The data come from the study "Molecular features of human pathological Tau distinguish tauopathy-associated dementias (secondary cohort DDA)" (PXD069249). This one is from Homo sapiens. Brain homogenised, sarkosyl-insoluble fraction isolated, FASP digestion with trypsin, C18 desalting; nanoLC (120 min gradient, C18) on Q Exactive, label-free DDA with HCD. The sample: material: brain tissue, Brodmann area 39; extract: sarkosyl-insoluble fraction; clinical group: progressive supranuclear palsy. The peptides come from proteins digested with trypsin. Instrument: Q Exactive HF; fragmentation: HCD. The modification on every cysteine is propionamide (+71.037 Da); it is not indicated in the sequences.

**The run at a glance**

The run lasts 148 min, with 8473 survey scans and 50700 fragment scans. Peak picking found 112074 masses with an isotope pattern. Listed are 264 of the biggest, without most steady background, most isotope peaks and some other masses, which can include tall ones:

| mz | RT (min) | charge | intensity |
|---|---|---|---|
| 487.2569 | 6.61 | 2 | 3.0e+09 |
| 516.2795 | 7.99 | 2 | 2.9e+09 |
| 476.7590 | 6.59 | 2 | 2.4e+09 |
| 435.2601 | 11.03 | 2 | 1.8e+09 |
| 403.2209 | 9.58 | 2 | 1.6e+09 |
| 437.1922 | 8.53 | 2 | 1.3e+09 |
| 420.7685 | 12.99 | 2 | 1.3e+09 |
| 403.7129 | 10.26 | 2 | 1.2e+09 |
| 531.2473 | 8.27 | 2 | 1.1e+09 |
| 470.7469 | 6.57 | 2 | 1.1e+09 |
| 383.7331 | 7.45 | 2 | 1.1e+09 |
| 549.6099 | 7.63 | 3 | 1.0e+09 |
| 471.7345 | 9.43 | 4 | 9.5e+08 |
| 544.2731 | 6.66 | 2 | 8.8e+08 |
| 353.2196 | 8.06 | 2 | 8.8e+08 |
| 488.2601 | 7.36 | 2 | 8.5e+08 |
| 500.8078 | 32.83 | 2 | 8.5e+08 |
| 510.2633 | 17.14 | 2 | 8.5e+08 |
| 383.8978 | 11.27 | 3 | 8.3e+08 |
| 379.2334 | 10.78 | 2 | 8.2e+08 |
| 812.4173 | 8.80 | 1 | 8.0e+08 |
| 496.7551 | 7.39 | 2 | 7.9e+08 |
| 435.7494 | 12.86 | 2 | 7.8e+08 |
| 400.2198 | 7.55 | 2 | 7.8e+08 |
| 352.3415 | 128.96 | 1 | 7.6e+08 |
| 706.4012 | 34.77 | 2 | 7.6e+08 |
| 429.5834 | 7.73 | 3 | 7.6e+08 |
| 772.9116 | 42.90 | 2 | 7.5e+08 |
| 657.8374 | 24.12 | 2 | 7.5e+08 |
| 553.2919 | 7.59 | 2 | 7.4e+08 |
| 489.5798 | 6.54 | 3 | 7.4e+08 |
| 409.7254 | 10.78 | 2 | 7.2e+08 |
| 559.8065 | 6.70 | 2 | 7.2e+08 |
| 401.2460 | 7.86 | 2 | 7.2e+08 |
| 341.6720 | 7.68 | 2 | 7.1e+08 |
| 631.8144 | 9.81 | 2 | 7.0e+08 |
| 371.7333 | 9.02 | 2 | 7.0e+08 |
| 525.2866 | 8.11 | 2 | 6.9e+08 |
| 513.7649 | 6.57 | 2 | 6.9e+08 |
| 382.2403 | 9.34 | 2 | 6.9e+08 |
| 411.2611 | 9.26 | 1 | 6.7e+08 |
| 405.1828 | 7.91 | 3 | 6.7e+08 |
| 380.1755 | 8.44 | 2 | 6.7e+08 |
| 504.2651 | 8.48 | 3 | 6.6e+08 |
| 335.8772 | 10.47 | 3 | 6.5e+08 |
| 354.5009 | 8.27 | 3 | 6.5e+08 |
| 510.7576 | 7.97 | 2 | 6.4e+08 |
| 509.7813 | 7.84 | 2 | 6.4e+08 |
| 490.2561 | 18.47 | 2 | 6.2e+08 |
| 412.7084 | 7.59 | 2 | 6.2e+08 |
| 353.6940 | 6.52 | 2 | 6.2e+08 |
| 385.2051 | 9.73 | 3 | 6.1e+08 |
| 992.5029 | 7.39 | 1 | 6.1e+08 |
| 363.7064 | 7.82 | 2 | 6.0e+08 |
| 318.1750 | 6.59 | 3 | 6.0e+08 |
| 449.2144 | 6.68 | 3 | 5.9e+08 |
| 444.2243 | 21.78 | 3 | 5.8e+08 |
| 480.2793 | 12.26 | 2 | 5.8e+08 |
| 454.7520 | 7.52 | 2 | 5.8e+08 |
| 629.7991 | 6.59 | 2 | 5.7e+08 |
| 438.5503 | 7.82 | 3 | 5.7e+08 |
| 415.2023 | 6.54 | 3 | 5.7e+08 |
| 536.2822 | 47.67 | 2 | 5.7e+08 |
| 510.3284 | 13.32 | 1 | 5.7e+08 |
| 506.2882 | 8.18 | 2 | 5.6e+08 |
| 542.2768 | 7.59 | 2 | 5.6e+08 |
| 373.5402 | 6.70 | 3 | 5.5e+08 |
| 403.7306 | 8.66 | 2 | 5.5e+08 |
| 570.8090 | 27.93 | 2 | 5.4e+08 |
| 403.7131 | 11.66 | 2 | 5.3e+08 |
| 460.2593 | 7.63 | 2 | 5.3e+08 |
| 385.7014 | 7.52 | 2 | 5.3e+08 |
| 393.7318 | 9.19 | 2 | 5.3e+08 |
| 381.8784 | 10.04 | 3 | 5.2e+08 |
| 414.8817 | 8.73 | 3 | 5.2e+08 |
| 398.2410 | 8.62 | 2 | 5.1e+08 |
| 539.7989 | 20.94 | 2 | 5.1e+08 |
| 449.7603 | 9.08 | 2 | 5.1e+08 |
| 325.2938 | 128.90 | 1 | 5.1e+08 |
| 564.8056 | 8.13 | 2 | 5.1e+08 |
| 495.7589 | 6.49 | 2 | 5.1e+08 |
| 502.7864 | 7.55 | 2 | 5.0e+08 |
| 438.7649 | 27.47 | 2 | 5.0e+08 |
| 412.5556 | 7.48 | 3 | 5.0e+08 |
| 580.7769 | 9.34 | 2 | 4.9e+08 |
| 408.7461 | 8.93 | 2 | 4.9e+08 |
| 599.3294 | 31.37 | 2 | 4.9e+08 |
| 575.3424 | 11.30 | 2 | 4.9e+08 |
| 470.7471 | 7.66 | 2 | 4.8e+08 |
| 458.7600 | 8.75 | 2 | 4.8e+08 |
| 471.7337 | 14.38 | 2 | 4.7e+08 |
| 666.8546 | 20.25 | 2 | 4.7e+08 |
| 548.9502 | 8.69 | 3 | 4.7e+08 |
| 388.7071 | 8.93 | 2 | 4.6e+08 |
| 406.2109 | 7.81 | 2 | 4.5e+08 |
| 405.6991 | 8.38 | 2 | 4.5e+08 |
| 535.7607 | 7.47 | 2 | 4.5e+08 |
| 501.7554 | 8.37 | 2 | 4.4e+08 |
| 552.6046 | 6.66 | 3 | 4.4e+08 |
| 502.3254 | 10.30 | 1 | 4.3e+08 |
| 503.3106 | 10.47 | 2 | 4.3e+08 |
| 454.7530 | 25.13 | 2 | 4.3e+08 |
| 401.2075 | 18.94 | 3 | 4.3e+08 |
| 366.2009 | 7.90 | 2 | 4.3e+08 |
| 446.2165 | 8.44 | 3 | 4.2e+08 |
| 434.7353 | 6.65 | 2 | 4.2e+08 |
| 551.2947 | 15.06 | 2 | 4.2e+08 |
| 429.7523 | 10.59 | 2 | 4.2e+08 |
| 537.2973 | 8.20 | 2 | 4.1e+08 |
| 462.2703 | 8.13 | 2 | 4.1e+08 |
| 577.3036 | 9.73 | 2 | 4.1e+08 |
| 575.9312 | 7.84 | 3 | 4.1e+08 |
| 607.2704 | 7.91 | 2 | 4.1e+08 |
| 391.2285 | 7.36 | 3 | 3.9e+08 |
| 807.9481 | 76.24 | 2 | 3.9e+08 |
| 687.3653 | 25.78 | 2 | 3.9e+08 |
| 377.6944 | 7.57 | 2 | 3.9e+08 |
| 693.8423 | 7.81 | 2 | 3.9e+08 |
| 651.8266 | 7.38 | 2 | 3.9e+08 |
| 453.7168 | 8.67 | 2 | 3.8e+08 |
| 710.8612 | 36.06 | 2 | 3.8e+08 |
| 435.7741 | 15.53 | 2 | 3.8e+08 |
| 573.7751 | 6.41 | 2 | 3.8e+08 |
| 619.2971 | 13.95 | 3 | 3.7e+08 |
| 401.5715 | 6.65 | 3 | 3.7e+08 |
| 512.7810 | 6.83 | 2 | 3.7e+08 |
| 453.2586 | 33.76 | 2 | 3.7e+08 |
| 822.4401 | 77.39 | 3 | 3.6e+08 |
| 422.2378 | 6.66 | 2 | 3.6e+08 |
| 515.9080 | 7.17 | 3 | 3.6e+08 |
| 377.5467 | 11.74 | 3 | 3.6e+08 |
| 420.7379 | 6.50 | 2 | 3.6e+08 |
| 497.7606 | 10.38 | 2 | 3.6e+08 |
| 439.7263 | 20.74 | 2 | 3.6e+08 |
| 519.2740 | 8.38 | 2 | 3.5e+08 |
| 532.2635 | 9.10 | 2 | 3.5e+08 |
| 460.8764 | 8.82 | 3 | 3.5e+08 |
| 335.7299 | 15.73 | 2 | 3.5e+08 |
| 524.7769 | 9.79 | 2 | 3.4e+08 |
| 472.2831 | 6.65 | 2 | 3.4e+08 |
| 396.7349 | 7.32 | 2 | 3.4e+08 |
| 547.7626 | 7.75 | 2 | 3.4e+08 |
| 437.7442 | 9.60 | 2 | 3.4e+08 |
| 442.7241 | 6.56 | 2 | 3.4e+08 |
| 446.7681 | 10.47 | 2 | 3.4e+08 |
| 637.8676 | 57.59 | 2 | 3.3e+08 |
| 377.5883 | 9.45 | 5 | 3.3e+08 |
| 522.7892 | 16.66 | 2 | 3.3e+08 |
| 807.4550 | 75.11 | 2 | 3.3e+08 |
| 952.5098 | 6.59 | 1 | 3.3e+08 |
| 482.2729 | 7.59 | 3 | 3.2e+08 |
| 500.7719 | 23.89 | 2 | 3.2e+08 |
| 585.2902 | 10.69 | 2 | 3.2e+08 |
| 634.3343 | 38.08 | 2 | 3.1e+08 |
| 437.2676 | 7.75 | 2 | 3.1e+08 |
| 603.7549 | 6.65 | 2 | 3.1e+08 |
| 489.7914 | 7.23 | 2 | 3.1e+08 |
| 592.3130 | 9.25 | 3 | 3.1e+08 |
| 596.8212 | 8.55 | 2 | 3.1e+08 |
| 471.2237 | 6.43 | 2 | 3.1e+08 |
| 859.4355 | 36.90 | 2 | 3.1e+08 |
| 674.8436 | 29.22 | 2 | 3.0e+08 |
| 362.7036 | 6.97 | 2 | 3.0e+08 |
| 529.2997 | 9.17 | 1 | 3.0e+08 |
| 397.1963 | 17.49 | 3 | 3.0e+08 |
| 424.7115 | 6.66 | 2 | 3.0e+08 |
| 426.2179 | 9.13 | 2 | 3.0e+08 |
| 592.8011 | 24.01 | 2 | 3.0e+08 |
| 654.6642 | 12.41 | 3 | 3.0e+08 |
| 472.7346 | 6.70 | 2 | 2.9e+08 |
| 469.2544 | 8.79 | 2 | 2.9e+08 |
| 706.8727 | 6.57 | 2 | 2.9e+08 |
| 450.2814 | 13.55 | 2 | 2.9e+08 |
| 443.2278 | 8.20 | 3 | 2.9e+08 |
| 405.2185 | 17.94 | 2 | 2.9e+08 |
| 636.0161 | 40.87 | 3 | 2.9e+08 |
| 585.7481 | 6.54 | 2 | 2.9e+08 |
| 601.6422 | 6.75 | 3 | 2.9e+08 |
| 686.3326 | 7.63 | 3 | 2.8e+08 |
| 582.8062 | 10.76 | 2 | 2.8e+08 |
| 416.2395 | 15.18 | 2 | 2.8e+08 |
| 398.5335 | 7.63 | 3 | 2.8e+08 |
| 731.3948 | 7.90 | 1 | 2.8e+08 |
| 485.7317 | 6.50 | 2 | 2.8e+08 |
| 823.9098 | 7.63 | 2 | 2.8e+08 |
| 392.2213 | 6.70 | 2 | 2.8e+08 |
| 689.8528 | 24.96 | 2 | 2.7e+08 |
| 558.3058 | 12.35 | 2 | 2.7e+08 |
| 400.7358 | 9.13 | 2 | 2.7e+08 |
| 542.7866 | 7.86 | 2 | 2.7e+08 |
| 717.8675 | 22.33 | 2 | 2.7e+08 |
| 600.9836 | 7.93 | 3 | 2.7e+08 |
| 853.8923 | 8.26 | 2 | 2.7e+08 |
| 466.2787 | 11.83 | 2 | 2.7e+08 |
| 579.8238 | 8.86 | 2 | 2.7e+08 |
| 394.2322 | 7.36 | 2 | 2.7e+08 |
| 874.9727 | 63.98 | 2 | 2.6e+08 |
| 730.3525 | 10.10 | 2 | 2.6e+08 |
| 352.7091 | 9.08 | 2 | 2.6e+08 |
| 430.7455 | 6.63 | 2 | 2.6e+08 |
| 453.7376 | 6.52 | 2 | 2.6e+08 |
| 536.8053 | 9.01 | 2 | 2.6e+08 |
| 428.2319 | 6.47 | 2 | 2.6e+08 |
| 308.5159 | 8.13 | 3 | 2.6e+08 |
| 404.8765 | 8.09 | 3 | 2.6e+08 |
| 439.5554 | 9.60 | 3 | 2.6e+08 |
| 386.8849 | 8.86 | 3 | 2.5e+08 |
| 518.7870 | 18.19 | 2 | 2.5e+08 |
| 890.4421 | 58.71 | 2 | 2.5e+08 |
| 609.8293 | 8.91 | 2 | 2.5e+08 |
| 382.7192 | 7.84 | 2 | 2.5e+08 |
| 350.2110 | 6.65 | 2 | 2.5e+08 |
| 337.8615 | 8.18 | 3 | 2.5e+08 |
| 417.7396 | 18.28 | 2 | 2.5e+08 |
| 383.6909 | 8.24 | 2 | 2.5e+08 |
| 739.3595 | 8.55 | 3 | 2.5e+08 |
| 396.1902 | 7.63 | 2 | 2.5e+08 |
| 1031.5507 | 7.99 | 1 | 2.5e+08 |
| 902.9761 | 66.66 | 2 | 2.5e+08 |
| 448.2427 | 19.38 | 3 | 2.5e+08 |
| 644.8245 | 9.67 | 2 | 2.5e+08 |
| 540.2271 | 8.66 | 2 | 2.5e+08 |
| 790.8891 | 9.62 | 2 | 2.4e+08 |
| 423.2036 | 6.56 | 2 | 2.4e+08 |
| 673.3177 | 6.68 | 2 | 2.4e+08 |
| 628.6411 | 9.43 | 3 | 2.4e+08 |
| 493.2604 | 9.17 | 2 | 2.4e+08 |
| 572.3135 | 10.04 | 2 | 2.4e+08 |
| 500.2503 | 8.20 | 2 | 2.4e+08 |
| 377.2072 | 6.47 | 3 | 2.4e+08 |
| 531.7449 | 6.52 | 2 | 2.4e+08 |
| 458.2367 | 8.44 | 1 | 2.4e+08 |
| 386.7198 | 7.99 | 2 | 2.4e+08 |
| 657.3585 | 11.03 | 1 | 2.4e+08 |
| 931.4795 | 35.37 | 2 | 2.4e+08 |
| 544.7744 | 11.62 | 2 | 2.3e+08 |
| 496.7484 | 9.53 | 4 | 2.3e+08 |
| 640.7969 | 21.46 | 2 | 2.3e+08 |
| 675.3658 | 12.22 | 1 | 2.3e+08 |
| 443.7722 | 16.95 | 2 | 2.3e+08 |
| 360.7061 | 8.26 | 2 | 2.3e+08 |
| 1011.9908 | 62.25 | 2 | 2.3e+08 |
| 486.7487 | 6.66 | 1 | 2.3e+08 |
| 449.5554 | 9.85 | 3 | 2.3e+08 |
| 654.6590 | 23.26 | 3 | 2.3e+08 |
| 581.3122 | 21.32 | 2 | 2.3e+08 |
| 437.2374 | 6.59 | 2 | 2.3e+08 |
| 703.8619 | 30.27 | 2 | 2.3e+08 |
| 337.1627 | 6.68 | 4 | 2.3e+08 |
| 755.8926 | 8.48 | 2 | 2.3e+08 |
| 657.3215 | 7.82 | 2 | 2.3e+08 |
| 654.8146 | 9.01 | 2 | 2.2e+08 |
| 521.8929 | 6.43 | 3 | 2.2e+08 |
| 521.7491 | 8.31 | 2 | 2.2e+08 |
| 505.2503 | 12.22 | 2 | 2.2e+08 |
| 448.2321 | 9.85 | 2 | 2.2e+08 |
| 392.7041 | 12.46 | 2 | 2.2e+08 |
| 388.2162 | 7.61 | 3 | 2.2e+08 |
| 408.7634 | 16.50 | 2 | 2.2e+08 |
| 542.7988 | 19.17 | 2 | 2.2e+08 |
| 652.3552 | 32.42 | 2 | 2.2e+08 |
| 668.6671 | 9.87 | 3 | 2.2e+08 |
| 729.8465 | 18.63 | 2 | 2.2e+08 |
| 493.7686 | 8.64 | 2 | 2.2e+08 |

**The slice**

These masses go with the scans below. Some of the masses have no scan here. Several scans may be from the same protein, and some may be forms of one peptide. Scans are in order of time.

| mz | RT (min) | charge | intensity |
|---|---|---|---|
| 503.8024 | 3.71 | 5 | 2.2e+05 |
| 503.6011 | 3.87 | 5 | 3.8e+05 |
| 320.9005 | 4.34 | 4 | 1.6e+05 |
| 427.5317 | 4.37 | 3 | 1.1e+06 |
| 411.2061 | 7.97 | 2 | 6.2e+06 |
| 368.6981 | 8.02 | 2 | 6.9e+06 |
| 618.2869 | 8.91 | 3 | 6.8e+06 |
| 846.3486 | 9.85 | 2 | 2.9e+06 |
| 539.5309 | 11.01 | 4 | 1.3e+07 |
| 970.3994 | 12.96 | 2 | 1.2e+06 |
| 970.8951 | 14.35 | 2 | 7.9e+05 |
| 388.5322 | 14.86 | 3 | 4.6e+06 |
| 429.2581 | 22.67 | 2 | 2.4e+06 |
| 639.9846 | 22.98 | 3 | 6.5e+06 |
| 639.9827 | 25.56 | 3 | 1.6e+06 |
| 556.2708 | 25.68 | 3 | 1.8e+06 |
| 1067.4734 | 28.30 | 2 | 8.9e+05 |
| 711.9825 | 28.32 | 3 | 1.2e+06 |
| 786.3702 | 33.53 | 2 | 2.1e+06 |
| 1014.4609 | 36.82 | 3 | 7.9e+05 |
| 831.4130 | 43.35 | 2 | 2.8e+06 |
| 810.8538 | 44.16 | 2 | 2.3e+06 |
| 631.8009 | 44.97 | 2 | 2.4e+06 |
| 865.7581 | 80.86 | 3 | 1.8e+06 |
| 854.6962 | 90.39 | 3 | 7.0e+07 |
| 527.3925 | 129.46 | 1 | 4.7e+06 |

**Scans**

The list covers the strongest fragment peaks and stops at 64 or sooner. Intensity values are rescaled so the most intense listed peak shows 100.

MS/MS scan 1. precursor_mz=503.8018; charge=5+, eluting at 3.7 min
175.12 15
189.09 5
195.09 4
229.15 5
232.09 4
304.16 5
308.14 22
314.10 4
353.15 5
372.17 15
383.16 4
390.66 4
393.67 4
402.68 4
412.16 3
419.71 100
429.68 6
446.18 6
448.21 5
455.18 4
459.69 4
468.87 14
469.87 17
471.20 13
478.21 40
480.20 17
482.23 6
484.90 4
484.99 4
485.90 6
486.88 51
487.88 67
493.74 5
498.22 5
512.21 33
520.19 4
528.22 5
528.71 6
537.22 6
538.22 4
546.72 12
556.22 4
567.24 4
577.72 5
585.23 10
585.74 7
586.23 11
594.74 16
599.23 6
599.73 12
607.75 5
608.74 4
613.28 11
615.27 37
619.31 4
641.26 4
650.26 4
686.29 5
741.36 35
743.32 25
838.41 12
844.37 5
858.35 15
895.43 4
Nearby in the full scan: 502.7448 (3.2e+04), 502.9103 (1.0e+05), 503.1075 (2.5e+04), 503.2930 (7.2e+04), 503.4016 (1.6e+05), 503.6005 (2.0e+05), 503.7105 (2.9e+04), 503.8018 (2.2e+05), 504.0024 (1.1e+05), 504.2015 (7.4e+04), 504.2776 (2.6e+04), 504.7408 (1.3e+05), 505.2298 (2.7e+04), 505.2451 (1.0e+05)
Ions assigned:
mz,ion
175.12,y1+ +R
304.16,y2+ +E
478.21,y3+ +C
615.27,y4+ +H
308.14,y4++
686.29,y5+ +A
743.32,y6+ +G
372.17,y6++
858.35,y7+ +D
429.68,y7++
480.20,y8++ +T
537.22,y9++ +N
594.74,y10++ +D
189.09,b2+ +ST
383.16,b4+ +GH
455.18,b9++
512.21,b10++ +N
599.23,b11++ +C
471.20,y8-H2O++
528.22,y9-H2O++
528.71,y9-NH3++
585.74,y10-H2O++
586.23,y10-NH3++
650.26,y11-NH3++
446.18,b9-H2O++
195.09,int GH
599.73,b11++ M+1
Possible sequences:
1. STGHGGHCTNCQDNTDGAHCER via the M+2 peak: 0.98
Protein: Laminin subunit gamma-1 (LAMC1, P11047)

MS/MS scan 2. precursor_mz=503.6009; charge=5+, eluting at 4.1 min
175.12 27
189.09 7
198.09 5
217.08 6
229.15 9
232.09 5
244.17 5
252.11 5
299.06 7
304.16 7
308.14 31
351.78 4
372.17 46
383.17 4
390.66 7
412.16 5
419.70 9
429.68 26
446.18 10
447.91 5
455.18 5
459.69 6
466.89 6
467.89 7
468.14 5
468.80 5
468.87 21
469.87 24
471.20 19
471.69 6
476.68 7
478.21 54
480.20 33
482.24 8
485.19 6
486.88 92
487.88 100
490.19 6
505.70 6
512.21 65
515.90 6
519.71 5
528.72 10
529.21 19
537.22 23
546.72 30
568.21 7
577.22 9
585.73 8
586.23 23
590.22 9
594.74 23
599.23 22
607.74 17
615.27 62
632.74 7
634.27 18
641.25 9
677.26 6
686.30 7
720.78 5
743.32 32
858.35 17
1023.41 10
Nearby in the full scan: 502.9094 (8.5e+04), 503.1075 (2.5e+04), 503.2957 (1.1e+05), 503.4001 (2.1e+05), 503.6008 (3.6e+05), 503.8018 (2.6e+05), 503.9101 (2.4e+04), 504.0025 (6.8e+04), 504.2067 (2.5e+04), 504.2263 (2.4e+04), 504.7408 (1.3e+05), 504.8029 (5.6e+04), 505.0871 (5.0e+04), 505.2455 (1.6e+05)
Ions assigned:
mz,ion
175.12,y1+ +R
304.16,y2+ +E
478.21,y3+ +C
615.27,y4+ +H
308.14,y4++
686.30,y5+ +A
743.32,y6+ +G
372.17,y6++
858.35,y7+ +D
429.68,y7++
480.20,y8++ +T
537.22,y9++ +N
594.74,y10++ +D
189.09,b2+ +ST
383.17,b4+ +GH
634.27,b7+ +GGH
455.18,b9++ +CT
1023.41,b10+ +N
512.21,b10++
599.23,b11++ +C
720.78,b13++ +QD
471.20,y8-H2O++
471.69,y8-NH3++
528.72,y9-NH3++
585.73,y10-H2O++
586.23,y10-NH3++
446.18,b9-H2O++
590.22,b11-H2O++
217.08,int TD
252.11,int GHG
Possible sequences:
1. STGHGGHCTNCQDNTDGAHCER via the M+1 peak: 0.99
Protein: Laminin subunit gamma-1 (LAMC1, P11047)

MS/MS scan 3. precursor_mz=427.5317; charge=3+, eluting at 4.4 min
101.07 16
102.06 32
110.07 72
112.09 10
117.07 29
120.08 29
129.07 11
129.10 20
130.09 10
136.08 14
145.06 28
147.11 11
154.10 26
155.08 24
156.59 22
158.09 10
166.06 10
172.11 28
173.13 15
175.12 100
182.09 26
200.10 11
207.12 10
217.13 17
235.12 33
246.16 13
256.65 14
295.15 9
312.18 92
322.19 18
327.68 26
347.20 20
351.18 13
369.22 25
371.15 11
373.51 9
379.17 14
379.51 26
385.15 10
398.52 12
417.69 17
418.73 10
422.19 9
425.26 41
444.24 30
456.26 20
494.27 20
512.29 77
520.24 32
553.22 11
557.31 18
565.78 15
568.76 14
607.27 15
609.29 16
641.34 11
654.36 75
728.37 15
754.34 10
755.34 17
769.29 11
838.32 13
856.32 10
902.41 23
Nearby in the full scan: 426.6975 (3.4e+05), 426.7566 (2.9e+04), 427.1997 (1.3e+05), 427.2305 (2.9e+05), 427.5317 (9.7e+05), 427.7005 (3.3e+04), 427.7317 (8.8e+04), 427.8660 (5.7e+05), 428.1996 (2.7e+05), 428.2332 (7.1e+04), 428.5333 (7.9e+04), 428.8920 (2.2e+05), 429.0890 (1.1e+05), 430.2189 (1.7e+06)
Ions assigned:
mz,ion
175.12,y1+ +R
312.18,y2+ +H
156.59,y2++
425.26,y3+ +I
512.29,y4+ +S
256.65,y4++
641.34,y5+ +E
728.37,y6+ +S
902.41,y7+ +C
520.24,y8++ +H
568.76,y9++ +P
379.51,y9+++
398.52,y10+++ +G
145.06,b2+ +SG
379.17,b4+ +PH
553.22,b5+ +C
769.29,b7+ +SE
385.15,b7++
856.32,b8+ +S
158.09,y1-NH3+
295.15,y2-NH3+
838.32,b8-H2O+
117.07,a2+
351.18,a4+
155.08,int GP
207.12,int PH-CO
235.12,int PH
102.06,Imm-E
110.07,Imm-H
112.09,Imm-R-NH3
Possible sequences:
1. SGPHCSESIHR: 0.99
Protein: Lysosomal Pro-X carboxypeptidase (PRCP, P42785)

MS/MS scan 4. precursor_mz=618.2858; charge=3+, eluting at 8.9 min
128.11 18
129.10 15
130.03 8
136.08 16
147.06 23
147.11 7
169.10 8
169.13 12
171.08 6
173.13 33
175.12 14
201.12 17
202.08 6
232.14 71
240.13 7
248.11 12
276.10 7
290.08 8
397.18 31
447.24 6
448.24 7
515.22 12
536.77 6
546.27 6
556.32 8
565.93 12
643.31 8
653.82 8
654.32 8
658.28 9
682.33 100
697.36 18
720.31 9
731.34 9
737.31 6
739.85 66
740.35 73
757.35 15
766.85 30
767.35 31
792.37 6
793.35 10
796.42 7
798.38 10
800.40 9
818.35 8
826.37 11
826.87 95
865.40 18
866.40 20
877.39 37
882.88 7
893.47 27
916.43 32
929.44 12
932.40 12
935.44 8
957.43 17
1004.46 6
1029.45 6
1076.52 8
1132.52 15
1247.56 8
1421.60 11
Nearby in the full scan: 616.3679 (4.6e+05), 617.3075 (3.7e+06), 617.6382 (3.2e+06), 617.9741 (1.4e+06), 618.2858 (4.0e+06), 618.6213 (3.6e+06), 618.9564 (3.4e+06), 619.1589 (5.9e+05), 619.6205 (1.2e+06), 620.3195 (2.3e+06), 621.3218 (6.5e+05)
Ions assigned:
mz,ion
175.12,y1+ +R
232.14,y2+ +G
546.27,y5+ +AQD
720.31,y6+ +C
916.43,y8+ +PV
536.77,y9++ +R
653.82,y11++ +AY
682.33,y12++ +G
739.85,y13++ +D
826.87,y14++ +C
877.39,y15++ +T
201.12,b2+ +VT
818.35,y14-NH3++
173.13,a2+
248.11,int TC-CO
276.10,int TC
290.08,int CD
448.24,int GAYR
136.08,Imm-Y
654.32,y11++ M+1
740.35,y13++ M+1
Possible sequences:
1. VTCDGAYRPVCAQDGR: 0.99
Protein: Agrin (AGRN, O00468)

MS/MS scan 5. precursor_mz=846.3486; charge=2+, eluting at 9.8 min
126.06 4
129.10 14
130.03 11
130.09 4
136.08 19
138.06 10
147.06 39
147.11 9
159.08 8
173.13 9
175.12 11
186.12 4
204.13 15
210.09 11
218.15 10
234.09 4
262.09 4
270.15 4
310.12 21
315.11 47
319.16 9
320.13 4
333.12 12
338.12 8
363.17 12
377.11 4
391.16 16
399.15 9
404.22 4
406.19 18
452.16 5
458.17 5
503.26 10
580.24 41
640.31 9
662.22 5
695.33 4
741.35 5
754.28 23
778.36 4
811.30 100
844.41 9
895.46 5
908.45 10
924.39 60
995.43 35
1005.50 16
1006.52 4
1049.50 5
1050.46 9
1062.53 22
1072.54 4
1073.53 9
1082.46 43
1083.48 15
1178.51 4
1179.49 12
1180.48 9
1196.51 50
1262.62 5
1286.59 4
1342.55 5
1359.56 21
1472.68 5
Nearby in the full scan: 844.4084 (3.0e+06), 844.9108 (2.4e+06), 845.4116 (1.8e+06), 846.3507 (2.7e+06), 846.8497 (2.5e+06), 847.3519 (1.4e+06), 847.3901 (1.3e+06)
Ions assigned:
mz,ion
147.11,y1+ +K
204.13,y2+ +G
319.16,y3+ +D
406.19,y4+ +S
580.24,y5+ +C
754.28,y6+ +C
811.30,y7+ +G
924.39,y8+ +L
995.43,y9+ +A
1082.46,y10+ +S
1196.51,y11+ +N
1359.56,y12+ +Y
159.08,b2+ +AS
333.12,b3+ +C
129.10,y1-H2O+
130.09,y1-NH3+
186.12,y2-H2O+
1178.51,y11-H2O+
1342.55,y12-NH3+
315.11,b3-H2O+
234.09,int SC-CO
262.09,int SC
310.12,int CY-CO
338.12,int CY
377.11,int CSD
452.16,int CYN
136.08,Imm-Y
Possible sequences:
1. ASCYNSALGCCSDGK: 0.99
Protein: Agrin (AGRN, O00468)

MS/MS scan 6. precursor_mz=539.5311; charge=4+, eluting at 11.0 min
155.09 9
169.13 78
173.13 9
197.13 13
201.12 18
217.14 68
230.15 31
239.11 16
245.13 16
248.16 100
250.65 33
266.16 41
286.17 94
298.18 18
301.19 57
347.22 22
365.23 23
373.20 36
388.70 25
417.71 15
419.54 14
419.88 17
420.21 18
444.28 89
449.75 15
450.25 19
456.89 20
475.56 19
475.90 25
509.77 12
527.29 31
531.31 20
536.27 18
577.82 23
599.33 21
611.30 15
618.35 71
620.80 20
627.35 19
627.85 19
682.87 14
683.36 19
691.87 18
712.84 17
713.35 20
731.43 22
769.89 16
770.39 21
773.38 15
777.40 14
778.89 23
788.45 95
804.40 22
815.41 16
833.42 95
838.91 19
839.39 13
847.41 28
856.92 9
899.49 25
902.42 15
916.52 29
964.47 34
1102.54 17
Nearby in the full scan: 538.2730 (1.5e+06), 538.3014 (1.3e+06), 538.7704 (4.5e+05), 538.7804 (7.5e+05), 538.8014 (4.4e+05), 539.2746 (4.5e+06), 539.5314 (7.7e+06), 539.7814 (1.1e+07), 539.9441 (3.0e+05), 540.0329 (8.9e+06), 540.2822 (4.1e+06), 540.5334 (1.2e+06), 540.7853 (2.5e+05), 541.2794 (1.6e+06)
Ions assigned:
mz,ion
248.16,y2+ +TK
444.28,y4+ +PV
531.31,y5+ +S
618.35,y6+ +S
731.43,y7+ +L
788.45,y8+ +G
916.52,y9+ +Q
527.29,y10++ +H
577.82,y11++ +T
627.35,y12++ +V
691.87,y13++ +E
778.89,y14++ +C
266.16,b2+ +HK
365.23,b3+ +V
599.33,b5+ +YA
773.38,b6+ +C
902.42,b7+ +E
1102.54,b9+ +VT
712.84,b12++ +HQG
475.56,b12+++
230.15,y2-H2O+
899.49,y9-NH3+
449.75,y9-H2O++
450.25,y9-NH3++
682.87,y13-H2O++
683.36,y13-NH3++
769.89,y14-H2O++
770.39,y14-NH3++
611.30,b10-H2O++
804.40,b14-NH3++
847.41,b15-H2O++
169.13,int PV-CO
173.13,int VT-CO
197.13,int PV
201.12,int VT
239.11,int TH
298.18,int PVT
475.90,b12+++ M+1
627.85,y12++ M+1
713.35,b12++ M+1
Possible sequences:
1. HKVYACEVTHQGLSSPVTK: 0.99
Protein: Immunoglobulin kappa light chain (P0DOX7) (or a close relative)

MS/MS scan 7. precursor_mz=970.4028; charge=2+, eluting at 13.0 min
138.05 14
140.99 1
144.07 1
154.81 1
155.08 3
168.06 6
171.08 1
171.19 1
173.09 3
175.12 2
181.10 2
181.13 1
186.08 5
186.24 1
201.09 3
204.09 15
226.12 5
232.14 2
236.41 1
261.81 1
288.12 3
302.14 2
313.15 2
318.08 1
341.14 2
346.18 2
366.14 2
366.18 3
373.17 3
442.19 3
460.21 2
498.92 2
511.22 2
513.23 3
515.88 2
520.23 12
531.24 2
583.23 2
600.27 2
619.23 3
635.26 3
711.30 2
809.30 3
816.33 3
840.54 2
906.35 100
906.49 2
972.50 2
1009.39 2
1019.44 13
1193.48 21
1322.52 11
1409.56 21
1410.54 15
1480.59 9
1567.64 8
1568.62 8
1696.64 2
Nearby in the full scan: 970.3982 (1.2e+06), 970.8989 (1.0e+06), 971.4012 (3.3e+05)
Ions assigned:
mz,ion
175.12,y1+ +R
232.14,y2+ +G
346.18,y3+ +N
520.23,y4+ +C
635.26,y5+ +D
809.30,y6+ +C
906.35,y7+ +P
1019.44,y8+ +L
1193.48,y9+ +C
1322.52,y10+ +E
1409.56,y11+ +S
1480.59,y12+ +A
1567.64,y13+ +S
1696.64,y14+ +E
173.09,b2+ +AT
373.17,b4+ +AE
460.21,b5+ +S
531.24,b6+ +A
155.08,b2-H2O+
226.12,b3-H2O+
442.19,b5-H2O+
513.23,b6-H2O+
600.27,b7-H2O+
201.09,int AE
288.12,int AES
302.14,int TAE
Possible sequences:
1. ATAESASECLPCDCNGR: 0.99
Protein: Laminin subunit gamma-1 (LAMC1, P11047)

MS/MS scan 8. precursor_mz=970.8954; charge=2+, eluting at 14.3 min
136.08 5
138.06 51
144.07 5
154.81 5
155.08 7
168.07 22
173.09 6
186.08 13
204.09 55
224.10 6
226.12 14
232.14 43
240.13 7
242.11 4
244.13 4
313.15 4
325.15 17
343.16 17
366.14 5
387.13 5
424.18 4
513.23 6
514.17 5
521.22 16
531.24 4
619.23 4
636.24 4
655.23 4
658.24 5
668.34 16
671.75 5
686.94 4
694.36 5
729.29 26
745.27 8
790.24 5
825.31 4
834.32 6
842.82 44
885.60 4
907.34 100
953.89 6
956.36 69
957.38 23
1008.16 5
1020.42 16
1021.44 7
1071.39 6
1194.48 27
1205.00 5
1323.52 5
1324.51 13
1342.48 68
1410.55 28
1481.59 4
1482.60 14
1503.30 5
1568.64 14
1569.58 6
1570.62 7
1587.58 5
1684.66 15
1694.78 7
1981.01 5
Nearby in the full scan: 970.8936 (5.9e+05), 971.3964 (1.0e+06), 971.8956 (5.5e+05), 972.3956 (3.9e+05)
Against scan 7, the neutral mass is about 0.99 Da heavier. Shared peaks include that scan's b2+, b6+ and y2+. Moved by the same mass: that scan's y4+ to 521.22, y5+ to 636.24, y7+ to 907.34, y8+ to 1020.42, y9+ to 1194.48.
Ions assigned:
mz,ion
232.14,y2+ +GR
521.22,y4+ +CN[+0.9840]
636.24,y5+ +D
907.34,y7+ +PC
1020.42,y8+ +L
1194.48,y9+ +C
1323.52,y10+ +E
1410.55,y11+ +S
1481.59,y12+ +A
1568.64,y13+ +S
173.09,b2+ +AT
244.13,b3+ +A
531.24,b6+ +ESA
155.08,b2-H2O+
226.12,b3-H2O+
513.23,b6-H2O+
387.13,int PCD
Possible sequences:
1. ATAESASECLPCDCN[+0.9840]GR: 0.99
Protein: Laminin subunit gamma-1 (LAMC1, P11047)

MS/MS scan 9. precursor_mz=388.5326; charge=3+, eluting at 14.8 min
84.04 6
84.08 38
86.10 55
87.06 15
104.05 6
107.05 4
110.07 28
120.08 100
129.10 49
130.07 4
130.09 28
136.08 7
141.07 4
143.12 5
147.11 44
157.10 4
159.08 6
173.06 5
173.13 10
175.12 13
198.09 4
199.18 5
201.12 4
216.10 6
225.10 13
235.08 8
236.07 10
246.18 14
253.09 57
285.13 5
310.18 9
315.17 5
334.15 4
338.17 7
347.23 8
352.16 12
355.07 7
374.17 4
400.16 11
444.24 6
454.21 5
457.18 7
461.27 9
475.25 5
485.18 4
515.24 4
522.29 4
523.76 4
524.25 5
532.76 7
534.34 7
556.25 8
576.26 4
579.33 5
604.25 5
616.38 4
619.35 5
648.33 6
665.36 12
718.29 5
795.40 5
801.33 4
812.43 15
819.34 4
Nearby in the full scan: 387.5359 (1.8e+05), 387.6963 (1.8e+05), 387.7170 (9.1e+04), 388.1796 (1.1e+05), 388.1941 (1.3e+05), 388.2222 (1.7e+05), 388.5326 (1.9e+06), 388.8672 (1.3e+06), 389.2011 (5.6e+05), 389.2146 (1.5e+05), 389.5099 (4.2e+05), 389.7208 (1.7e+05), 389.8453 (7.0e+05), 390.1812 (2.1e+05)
Ions assigned:
mz,ion
147.11,y1+ +K
246.18,y2+ +V
347.23,y3+ +T
461.27,y4+ +N
665.36,y6+ +GF
812.43,y7+ +F
475.25,y8++ +H
532.76,y9++ +D
352.16,b3+ +VDH
556.25,b5+ +FG
129.10,y1-H2O+
130.09,y1-NH3+
444.24,y4-NH3+
648.33,y6-NH3+
795.40,y7-NH3+
523.76,y9-H2O++
334.15,b3-H2O+
173.13,int TV-CO
198.09,int NT-H2O
201.12,int TV
216.10,int NT
225.10,int DH-CO
253.09,int DH
285.13,int HF
400.16,int DHF
457.18,int DHFG
84.08,Imm-K-NH3
87.06,Imm-N
110.07,Imm-H
120.08,Imm-F
524.25,y9-H2O++ M+1
Possible sequences:
1. VDHFGFNTVK: 0.99
Protein: Lysosomal Pro-X carboxypeptidase (PRCP, P42785)

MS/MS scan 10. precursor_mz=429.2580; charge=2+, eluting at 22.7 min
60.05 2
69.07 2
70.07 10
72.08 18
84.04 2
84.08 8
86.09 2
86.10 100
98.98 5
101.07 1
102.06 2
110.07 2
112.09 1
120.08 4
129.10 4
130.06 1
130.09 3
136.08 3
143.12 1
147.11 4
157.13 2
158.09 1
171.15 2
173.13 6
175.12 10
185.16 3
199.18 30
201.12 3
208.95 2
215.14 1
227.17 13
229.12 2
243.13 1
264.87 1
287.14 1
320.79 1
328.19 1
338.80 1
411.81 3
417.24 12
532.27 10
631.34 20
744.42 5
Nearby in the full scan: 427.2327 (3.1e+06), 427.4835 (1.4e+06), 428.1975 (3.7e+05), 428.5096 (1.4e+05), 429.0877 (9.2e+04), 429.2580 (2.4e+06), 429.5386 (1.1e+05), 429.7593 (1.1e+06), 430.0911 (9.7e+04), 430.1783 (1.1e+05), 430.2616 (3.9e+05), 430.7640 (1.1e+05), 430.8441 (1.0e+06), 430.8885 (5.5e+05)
Ions assigned:
mz,ion
175.12,y1+ +R
417.24,y3+ +LE
532.27,y4+ +D
631.34,y5+ +V
744.42,y6+ +L
227.17,b2+ +IL
158.09,y1-NH3+
287.14,y2-NH3+
199.18,a2+
201.12,int DL-CO
215.14,int LE-CO
229.12,int DL
243.13,int LE
328.19,int LVD
72.08,Imm-V
84.04,Imm-E-H2O
86.10,Imm-L/I
102.06,Imm-E
112.09,Imm-R-NH3
Possible sequences:
1. ILVDLER: 0.99
Protein: Glycogen phosphorylase, muscle form (PYGM, P11217)

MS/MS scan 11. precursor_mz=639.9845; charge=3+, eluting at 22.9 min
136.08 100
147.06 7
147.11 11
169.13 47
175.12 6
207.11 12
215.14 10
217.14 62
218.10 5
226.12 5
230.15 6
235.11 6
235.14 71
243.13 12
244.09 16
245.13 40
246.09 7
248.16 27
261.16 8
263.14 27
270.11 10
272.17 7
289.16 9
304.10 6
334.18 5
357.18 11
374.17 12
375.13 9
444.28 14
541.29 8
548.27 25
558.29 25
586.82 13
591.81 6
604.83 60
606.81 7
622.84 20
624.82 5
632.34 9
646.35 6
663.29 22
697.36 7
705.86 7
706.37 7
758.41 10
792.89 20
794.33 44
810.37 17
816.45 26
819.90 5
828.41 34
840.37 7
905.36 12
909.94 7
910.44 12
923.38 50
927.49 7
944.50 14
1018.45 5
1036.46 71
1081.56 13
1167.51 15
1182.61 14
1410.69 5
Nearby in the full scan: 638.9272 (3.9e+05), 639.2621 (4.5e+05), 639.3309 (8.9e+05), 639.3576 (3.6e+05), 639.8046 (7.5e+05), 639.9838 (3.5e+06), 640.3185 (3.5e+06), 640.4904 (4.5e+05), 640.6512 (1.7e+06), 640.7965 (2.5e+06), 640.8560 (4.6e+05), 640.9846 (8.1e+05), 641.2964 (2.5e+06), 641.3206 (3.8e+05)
Ions assigned:
mz,ion
147.11,y1+ +K
248.16,y2+ +T
444.28,y4+ +PV
816.45,y8+
944.50,y9+ +Q
1081.56,y10+ +H
541.29,y10++
1182.61,y11+ +T
591.81,y11++
705.86,y13++ +EV
792.89,y14++ +C
828.41,y15++ +A
909.94,y16++ +Y
263.14,b2+ +VY
334.18,b3+ +A
230.15,y2-H2O+
927.49,y9-NH3+
632.34,y12-H2O++
697.36,y13-NH3++
819.90,y15-NH3++
245.13,b2-H2O+
235.14,a2+
207.11,int YA-CO
218.10,int AC-CO
235.11,int YA
246.09,int AC
304.10,int CE
375.13,int ACE
136.08,Imm-Y
910.44,y16++ M+1
Possible sequences:
1. VYACEVTHQGLS[+27.9949]SPVTK: 0.45
2. VYACEVTHQGLSS[+27.9949]PVTK: 0.45
Same sequence; the site is what is uncertain.
Protein: Immunoglobulin kappa light chain (P0DOX7) (or a close relative)

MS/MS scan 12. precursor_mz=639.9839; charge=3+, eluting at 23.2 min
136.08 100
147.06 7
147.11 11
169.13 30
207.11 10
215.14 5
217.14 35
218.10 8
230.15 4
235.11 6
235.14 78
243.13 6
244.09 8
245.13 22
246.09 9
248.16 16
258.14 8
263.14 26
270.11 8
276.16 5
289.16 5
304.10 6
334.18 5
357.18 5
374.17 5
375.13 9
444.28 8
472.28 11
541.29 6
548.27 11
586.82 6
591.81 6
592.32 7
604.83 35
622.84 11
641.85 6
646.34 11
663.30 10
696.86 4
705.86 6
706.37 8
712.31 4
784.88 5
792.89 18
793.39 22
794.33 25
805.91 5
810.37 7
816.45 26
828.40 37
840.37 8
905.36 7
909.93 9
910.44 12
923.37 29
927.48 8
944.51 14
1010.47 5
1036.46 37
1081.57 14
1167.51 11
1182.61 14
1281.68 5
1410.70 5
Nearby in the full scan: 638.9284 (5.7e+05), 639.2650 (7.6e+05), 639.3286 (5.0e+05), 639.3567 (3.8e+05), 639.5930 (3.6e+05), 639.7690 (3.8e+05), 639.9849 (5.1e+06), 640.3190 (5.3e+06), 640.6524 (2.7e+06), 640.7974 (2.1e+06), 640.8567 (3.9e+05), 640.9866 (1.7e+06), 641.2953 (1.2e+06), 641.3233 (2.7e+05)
Ions assigned:
mz,ion
147.11,y1+ +K
248.16,y2+ +T
444.28,y4+ +PV
646.34,y6+ +SS[+27.9949]
816.45,y8+ +GL
944.51,y9+ +Q
1081.57,y10+ +H
541.29,y10++
1182.61,y11+ +T
591.81,y11++
1281.68,y12+ +V
705.86,y13++ +E
792.89,y14++ +C
828.40,y15++ +A
909.93,y16++ +Y
263.14,b2+ +VY
334.18,b3+ +A
230.15,y2-H2O+
927.48,y9-NH3+
696.86,y13-H2O++
245.13,b2-H2O+
235.14,a2+
218.10,int AC-CO
246.09,int AC
258.14,int GLS
304.10,int CE
375.13,int ACE
136.08,Imm-Y
592.32,y11++ M+1
706.37,y13++ M+1
793.39,y14++ M+1
910.44,y16++ M+1
Possible sequences:
1. VYACEVTHQGLSS[+27.9949]PVTK: 0.40
2. VYACEVTHQGLS[+27.9949]SPVTK: 0.40
3. VYACEVTHQGLSSPVT[+27.9949]K: 0.05
Same sequence; the site is what is uncertain.
Protein: Immunoglobulin kappa light chain (P0DOX7) (or a close relative)

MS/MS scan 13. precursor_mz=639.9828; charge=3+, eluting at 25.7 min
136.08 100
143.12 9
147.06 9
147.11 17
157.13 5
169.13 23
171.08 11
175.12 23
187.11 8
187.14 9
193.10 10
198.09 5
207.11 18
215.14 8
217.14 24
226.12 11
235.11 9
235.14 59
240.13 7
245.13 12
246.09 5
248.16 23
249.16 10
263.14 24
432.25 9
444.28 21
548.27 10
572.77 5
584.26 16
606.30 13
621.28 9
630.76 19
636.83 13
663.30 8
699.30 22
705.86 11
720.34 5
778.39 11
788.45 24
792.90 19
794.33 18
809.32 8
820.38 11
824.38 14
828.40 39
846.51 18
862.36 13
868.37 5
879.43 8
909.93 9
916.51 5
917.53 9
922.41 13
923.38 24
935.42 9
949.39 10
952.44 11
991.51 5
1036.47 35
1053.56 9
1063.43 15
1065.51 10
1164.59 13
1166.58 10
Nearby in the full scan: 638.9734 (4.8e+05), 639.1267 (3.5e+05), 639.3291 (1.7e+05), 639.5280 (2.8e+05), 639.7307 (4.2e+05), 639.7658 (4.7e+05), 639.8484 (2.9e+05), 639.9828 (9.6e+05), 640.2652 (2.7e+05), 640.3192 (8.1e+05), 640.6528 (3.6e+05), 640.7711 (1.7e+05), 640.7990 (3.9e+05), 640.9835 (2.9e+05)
Against scan 6, the neutral mass is about 237.17 Da lighter. The peaks in common include scan 6's y2+, y4+, y8+ and y9+.
Ions assigned:
mz,ion
147.11,y1+ +K
248.16,y2+ +T
444.28,y4+ +PV
788.45,y8+
916.51,y9+ +Q
1053.56,y10+ +H
705.86,y13++ +EVT[+27.9949]
792.90,y14++ +C
828.40,y15++ +A
909.93,y16++ +Y
263.14,b2+ +VY
1164.59,y11-H2O+
245.13,b2-H2O+
235.14,a2+
136.08,Imm-Y
Possible sequences:
1. VYACEVT[+27.9949]HQGLSSPVTK: 0.85
Protein: Immunoglobulin kappa light chain (P0DOX7) (or a close relative)

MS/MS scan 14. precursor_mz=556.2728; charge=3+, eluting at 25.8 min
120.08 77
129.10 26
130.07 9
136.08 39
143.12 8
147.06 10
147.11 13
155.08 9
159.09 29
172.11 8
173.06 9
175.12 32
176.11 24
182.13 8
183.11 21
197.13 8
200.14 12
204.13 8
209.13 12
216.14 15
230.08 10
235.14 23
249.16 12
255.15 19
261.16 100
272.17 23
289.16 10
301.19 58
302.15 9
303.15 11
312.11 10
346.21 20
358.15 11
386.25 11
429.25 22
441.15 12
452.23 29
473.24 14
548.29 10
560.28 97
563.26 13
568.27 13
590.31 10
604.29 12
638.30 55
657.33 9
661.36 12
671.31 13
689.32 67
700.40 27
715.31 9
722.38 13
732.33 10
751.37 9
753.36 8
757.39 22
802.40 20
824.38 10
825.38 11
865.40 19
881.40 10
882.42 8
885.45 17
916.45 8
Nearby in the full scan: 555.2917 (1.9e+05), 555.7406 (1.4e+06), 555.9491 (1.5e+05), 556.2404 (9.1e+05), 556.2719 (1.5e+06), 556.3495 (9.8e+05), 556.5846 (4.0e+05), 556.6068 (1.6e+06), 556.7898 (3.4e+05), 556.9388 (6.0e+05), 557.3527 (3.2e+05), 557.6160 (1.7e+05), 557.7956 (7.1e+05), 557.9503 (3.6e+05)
Ions assigned:
mz,ion
175.12,y1+ +R
272.17,y2+ +P
473.24,y4+ +SN
560.28,y5+ +S
689.32,y6+ +E
802.40,y7+ +L
916.45,y8+ +N
303.15,b2+ +CK
604.29,b5+ +PGF
751.37,b6+ +F
865.40,b7+ +N
255.15,y2-NH3+
671.31,y6-H2O+
147.06,a1+
302.15,int PGF
563.26,int PGFFN
120.08,Imm-F
Possible sequences:
1. CKPGFFNLESSNPR: 0.99
Protein: Laminin subunit gamma-1 (LAMC1, P11047)

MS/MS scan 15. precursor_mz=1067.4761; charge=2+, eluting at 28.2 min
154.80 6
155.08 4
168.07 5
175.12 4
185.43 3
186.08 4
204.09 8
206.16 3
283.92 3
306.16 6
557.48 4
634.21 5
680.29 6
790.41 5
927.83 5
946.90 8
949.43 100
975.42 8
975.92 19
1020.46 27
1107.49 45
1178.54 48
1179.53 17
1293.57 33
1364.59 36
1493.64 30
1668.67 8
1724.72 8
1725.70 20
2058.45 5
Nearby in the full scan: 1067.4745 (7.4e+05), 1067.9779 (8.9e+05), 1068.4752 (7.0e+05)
Ions assigned:
mz,ion
175.12,y1+ +R
306.16,y2+ +M
680.29,y5+ +CAE
949.43,y8+ +PAT
1020.46,y9+ +A
1107.49,y10+ +S
1178.54,y11+ +A
1293.57,y12+ +D
1364.59,y13+ +A
1493.64,y14+ +E
1724.72,y16+ +GC
946.90,y18++ +PA
975.42,y19++ +G
155.08,int GP
Possible sequences:
1. ALGPAGCEADASAPATCAEMR: 0.99
Protein: Agrin (AGRN, O00468)

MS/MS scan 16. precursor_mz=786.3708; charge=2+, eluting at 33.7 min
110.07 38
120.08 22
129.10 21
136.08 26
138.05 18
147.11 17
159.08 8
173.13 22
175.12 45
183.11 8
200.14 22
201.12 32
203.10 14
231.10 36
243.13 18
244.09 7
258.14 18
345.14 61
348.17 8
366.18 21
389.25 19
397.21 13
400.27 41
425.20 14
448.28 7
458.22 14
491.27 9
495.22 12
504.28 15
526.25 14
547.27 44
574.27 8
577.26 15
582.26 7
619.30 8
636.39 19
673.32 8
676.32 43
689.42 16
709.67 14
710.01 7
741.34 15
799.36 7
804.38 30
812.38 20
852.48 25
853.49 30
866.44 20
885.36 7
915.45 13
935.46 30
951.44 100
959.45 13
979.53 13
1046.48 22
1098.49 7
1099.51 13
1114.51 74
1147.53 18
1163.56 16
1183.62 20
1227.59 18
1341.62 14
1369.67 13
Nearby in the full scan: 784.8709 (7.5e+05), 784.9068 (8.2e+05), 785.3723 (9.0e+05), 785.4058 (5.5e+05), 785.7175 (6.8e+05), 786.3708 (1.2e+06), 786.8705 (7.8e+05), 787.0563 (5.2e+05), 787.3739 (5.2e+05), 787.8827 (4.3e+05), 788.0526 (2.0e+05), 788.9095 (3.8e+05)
Ions assigned:
mz,ion
175.12,y1+ +R
547.27,y4+ +PCT
741.34,y6+ +GH
812.38,y7+ +A
959.45,y8+ +F
1046.48,y9+ +S
1147.53,y10+ +T
574.27,y10++
425.20,b4+
526.25,b5+ +T
183.11,a2+
397.21,a4+
110.07,Imm-H
120.08,Imm-F
Possible sequences:
1. [-17.0265]-QVDVTSFAGHPCTR: 0.99
Protein: Agrin (AGRN, O00468)

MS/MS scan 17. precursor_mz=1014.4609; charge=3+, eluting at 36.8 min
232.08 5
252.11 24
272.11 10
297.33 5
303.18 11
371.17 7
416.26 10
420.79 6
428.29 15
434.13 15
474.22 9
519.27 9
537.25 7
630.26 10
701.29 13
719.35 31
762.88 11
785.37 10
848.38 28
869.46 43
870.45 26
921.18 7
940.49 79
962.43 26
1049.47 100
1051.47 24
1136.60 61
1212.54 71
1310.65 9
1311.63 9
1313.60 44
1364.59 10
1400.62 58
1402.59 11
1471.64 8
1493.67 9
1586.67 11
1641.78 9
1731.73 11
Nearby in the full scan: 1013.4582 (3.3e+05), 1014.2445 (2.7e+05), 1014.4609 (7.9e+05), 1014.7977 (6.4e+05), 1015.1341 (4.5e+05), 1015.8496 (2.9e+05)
Ions assigned:
mz,ion
303.18,y2+ +QR
416.26,y3+ +L
719.35,y5+ +CE
848.38,y6+ +E
962.43,y7+ +N
1049.47,y8+ +S
1212.54,y9+ +Y
1313.60,y10+ +T
1400.62,y11+ +S
1471.64,y12+ +A
1586.67,y13+ +D
1364.59,y24++
869.46,b8+
940.49,b9+ +A
519.27,b10++ +P
1136.60,b11+ +V
1310.65,b12+ +C
785.37,b15++ +GSD
272.11,int PC
371.17,int PVC
434.13,int CGSD
630.26,int PVCGSD
Possible sequences:
1. KSPCPSVVAPVCGSDASTYSNECELQR via the M+1 peak: 0.99
Protein: Agrin (AGRN, O00468)

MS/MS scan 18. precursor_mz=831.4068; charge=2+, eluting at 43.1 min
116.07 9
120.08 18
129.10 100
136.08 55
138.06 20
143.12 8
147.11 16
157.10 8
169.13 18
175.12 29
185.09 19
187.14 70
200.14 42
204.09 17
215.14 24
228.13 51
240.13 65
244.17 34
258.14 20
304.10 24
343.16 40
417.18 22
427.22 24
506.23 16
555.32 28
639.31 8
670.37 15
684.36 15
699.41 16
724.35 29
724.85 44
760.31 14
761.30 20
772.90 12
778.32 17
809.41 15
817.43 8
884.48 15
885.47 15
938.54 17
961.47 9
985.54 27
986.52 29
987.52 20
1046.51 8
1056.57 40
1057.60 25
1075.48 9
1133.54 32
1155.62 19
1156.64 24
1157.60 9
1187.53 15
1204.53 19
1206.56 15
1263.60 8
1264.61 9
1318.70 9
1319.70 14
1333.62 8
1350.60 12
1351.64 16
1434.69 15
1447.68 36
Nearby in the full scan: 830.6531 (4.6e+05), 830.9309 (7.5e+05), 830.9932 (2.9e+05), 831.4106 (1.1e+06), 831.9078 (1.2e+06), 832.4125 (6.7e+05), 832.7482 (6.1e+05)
Ions assigned:
mz,ion
116.07,y1+ +P
244.17,y2+ +K
670.37,y6+
885.47,y8+ +NT
1263.60,y11+ +GCF
1447.68,y13+ +PS
724.35,y13++
215.14,b2+ +TL
555.32,y5-H2O+
1333.62,y12-NH3+
187.14,a2+
427.22,int PSIE
120.08,Imm-F
724.85,y13++ M+1
1264.61,y11+ M+1
Possible sequences:
1. TLPSGCFNTPSIEKP: 0.90
Protein: Laminin subunit gamma-1 (LAMC1, P11047)
Apparently also in the isolation window: NLDYVATSIHEAVTK [z=2] - y1+ 147.11, b2+ 228.13, b3+ 343.16, b4+ 506.23, y6+ 684.36, y8+ 884.48, y10+ 1056.57, y12+ 1318.70

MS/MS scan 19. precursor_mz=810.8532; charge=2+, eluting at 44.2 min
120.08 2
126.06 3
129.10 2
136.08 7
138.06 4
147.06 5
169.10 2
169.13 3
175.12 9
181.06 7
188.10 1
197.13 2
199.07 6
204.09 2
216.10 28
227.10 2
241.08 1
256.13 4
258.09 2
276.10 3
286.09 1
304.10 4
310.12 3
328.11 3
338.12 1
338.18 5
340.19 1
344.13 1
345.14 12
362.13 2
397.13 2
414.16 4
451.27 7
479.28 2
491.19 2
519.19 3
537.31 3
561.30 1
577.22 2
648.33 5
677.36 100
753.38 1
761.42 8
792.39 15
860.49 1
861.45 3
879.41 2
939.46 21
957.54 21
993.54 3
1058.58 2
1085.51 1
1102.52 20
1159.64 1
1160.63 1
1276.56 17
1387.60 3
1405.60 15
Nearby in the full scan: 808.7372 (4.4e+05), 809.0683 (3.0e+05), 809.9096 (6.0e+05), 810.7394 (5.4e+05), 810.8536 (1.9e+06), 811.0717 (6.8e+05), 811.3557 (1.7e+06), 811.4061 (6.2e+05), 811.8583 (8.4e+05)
Ions assigned:
mz,ion
175.12,y1+ +R
338.18,y2+ +Y
451.27,y3+ +L
677.36,y5+ +PE
792.39,y6+ +D
939.46,y7+ +F
1102.52,y8+ +Y
1276.56,y9+ +C
1405.60,y10+ +E
216.10,b2+ +SQ
345.14,b3+ +E
519.19,b4+ +C
1387.60,y10-H2O+
199.07,b2-NH3+
328.11,b3-NH3+
188.10,a2+
491.19,a4+
227.10,int PE
276.10,int EC-CO
286.09,int EC-H2O
304.10,int EC
310.12,int CY-CO
338.12,int CY
340.19,int PEL
120.08,Imm-F
136.08,Imm-Y
Possible sequences:
1. SQECYFDPELYR: 0.99
Protein: Laminin subunit gamma-1 (LAMC1, P11047)

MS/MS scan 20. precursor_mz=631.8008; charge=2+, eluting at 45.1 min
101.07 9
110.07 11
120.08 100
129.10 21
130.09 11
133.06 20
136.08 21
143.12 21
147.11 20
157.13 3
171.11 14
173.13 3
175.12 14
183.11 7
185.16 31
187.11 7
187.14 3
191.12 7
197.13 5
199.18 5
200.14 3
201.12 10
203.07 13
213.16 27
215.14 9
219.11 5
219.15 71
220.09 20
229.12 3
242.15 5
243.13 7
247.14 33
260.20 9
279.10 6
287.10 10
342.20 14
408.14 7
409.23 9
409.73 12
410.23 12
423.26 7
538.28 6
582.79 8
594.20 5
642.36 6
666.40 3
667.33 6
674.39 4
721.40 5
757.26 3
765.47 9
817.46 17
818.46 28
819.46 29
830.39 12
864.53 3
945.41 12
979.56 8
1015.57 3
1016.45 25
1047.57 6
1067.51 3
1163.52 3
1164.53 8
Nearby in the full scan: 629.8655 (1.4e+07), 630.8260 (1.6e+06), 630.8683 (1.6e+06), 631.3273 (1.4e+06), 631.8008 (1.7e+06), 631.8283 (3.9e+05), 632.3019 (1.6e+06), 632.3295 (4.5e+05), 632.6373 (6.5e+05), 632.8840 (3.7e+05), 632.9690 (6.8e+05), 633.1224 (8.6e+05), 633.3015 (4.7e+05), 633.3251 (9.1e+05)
Ions assigned:
mz,ion
147.11,y1+ +K
260.20,y2+ +I
423.26,y3+ +Y
538.28,y4+ +D
667.33,y5+ +E
830.39,y6+ +Y
945.41,y7+ +D
1016.45,y8+ +A
1163.52,y9+ +F
247.14,b2+ +VF
129.10,y1-H2O+
130.09,y1-NH3+
219.15,a2+
191.12,int FA-CO
219.11,int FA
279.10,int DY
408.14,int DYE
120.08,Imm-F
136.08,Imm-Y
Possible sequences:
1. VFADYEDYIK: 0.99
Protein: Glycogen phosphorylase, muscle form (PYGM, P11217)

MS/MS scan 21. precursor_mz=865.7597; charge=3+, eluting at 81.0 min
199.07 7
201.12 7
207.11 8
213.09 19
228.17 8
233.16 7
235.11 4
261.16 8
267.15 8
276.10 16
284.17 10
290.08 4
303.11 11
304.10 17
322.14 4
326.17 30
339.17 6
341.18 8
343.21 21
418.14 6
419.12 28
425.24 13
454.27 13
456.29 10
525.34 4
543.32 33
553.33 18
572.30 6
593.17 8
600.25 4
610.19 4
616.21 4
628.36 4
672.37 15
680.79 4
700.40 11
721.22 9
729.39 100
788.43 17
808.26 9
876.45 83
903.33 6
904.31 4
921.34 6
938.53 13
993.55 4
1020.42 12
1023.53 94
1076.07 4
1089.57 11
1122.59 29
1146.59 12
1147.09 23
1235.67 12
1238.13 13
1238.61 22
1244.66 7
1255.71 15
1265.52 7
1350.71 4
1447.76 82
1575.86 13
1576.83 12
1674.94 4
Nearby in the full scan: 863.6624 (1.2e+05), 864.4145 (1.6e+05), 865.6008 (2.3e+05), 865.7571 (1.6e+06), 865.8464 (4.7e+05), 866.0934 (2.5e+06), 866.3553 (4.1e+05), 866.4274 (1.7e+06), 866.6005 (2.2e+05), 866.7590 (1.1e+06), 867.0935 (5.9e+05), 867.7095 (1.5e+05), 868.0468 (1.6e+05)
Ions assigned:
mz,ion
343.21,y3+ +PAR
456.29,y4+ +L
543.32,y5+ +S
672.37,y6+ +E
729.39,y7+ +G
876.45,y8+ +F
1023.53,y9+ +F
1122.59,y10+ +V
1235.67,y11+ +I
1350.71,y12+ +D
1447.76,y13+ +P
1575.86,y14+ +K
788.43,y14++
1674.94,y15+ +V
1146.59,y20++
304.10,b2+ +CE
419.12,b3+ +D
593.17,b4+ +C
721.22,b5+ +Q
808.26,b6+ +S
921.34,b7+ +L
1020.42,b8+ +V
680.79,b11++ +KPD
993.55,y18-NH3++
903.33,b7-H2O+
904.31,b7-NH3+
276.10,a2+
201.12,int SL
213.09,int PD
228.17,int VK
290.08,int DC
303.11,int CQ
326.17,int PDI
341.18,int KPD
418.14,int DCQ
425.24,int PDIV
572.30,int PDIVF
1147.09,y20++ M+1
Possible sequences:
1. CEDCQSLVKPDIVFFGESLPAR: 0.99
Protein: NAD-dependent protein deacetylase sirtuin-2 (SIRT2, Q8IXJ6)

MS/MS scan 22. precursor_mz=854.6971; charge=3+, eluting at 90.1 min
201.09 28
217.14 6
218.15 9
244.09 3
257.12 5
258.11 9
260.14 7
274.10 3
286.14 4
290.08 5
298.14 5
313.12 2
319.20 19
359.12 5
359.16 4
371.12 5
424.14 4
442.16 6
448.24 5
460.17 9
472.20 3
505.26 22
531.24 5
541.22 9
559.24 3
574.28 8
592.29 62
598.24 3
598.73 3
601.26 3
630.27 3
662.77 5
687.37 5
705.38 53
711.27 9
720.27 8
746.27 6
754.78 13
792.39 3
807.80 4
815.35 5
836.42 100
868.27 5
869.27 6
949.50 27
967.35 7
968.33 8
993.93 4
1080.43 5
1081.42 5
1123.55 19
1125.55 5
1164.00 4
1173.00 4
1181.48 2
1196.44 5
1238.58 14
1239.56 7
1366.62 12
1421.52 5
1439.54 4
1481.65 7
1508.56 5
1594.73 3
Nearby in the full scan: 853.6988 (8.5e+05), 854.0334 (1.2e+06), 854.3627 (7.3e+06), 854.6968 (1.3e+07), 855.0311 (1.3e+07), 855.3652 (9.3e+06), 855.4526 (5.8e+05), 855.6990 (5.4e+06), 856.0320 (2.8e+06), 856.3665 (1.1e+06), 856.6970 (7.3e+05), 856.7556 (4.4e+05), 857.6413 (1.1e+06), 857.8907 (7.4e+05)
Ions assigned:
mz,ion
448.24,b8++
Possible sequences:
1. LGNREDPLPQDSFEGVDEDEWD: 0.35

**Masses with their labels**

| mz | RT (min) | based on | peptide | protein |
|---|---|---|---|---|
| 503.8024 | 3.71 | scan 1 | STGHGGHCTNCQDNTDGAHCER via the M+2 peak | LAMC1 |
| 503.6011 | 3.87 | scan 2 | STGHGGHCTNCQDNTDGAHCER via the M+1 peak | LAMC1 |
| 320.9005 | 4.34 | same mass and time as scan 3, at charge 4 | SGPHCSESIHR | PRCP |
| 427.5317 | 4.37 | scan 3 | SGPHCSESIHR | PRCP |
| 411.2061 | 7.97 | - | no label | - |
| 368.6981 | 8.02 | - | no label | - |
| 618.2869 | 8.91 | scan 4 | VTCDGAYRPVCAQDGR | AGRN |
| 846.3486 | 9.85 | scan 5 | ASCYNSALGCCSDGK | AGRN |
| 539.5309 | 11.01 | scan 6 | HKVYACEVTHQGLSSPVTK | Immunoglobulin kappa light chain (P0DOX7) (or a close relative) |
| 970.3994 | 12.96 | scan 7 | ATAESASECLPCDCNGR | LAMC1 |
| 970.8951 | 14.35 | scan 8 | ATAESASECLPCDCN[+0.9840]GR | LAMC1 |
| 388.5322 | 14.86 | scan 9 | VDHFGFNTVK | PRCP |
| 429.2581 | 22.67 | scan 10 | ILVDLER | PYGM |
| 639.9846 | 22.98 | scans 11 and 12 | VYACEVTHQGLS[+27.9949]SPVTK (site uncertain) | Immunoglobulin kappa light chain (P0DOX7) (or a close relative) |
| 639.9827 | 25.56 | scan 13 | VYACEVT[+27.9949]HQGLSSPVTK | Immunoglobulin kappa light chain (P0DOX7) (or a close relative) |
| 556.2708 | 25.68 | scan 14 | CKPGFFNLESSNPR | LAMC1 |
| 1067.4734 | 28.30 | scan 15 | ALGPAGCEADASAPATCAEMR | AGRN |
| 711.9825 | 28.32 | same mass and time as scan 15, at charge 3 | ALGPAGCEADASAPATCAEMR | AGRN |
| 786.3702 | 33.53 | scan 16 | [-17.0265]-QVDVTSFAGHPCTR | AGRN |
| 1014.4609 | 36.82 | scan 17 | KSPCPSVVAPVCGSDASTYSNECELQR via the M+1 peak | AGRN |
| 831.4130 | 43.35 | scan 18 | TLPSGCFNTPSIEKP | LAMC1 |
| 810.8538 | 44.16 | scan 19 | SQECYFDPELYR | LAMC1 |
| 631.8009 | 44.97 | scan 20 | VFADYEDYIK | PYGM |
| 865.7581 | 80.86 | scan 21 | CEDCQSLVKPDIVFFGESLPAR | SIRT2 |
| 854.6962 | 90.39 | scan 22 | LGNREDPLPQDSFEGVDEDEWD (only a guess) | - |
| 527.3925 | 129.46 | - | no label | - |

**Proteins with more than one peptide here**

- Scans 1, 2, 7, 8, 14, 18 and 19: 5 peptides of Laminin subunit gamma-1 (LAMC1, P11047). These scans cover residues 331-381, 477-490 and 1595-1609 of its 1609 residues.
- Scans 3 and 9: 2 peptides of Lysosomal Pro-X carboxypeptidase (PRCP, P42785). These scans cover residues 57-66 and 229-239 of its 496 residues.
- Scans 4, 5, 15, 16 and 17: 5 peptides of Agrin (AGRN, O00468). These scans cover residues 199-225, 419-434, 885-905, 1103-1117 and 1811-1824 of its 2068 residues.
- Scans 6, 11, 12 and 13: 2 peptides of Immunoglobulin kappa light chain (P0DOX7). These scans cover residues 189-207 of its 214 residues. Each could also come from a close relative.
- Scans 10 and 20: 2 peptides of Glycogen phosphorylase, muscle form (PYGM, P11217). These scans cover residues 353-359 and 774-783 of its 842 residues.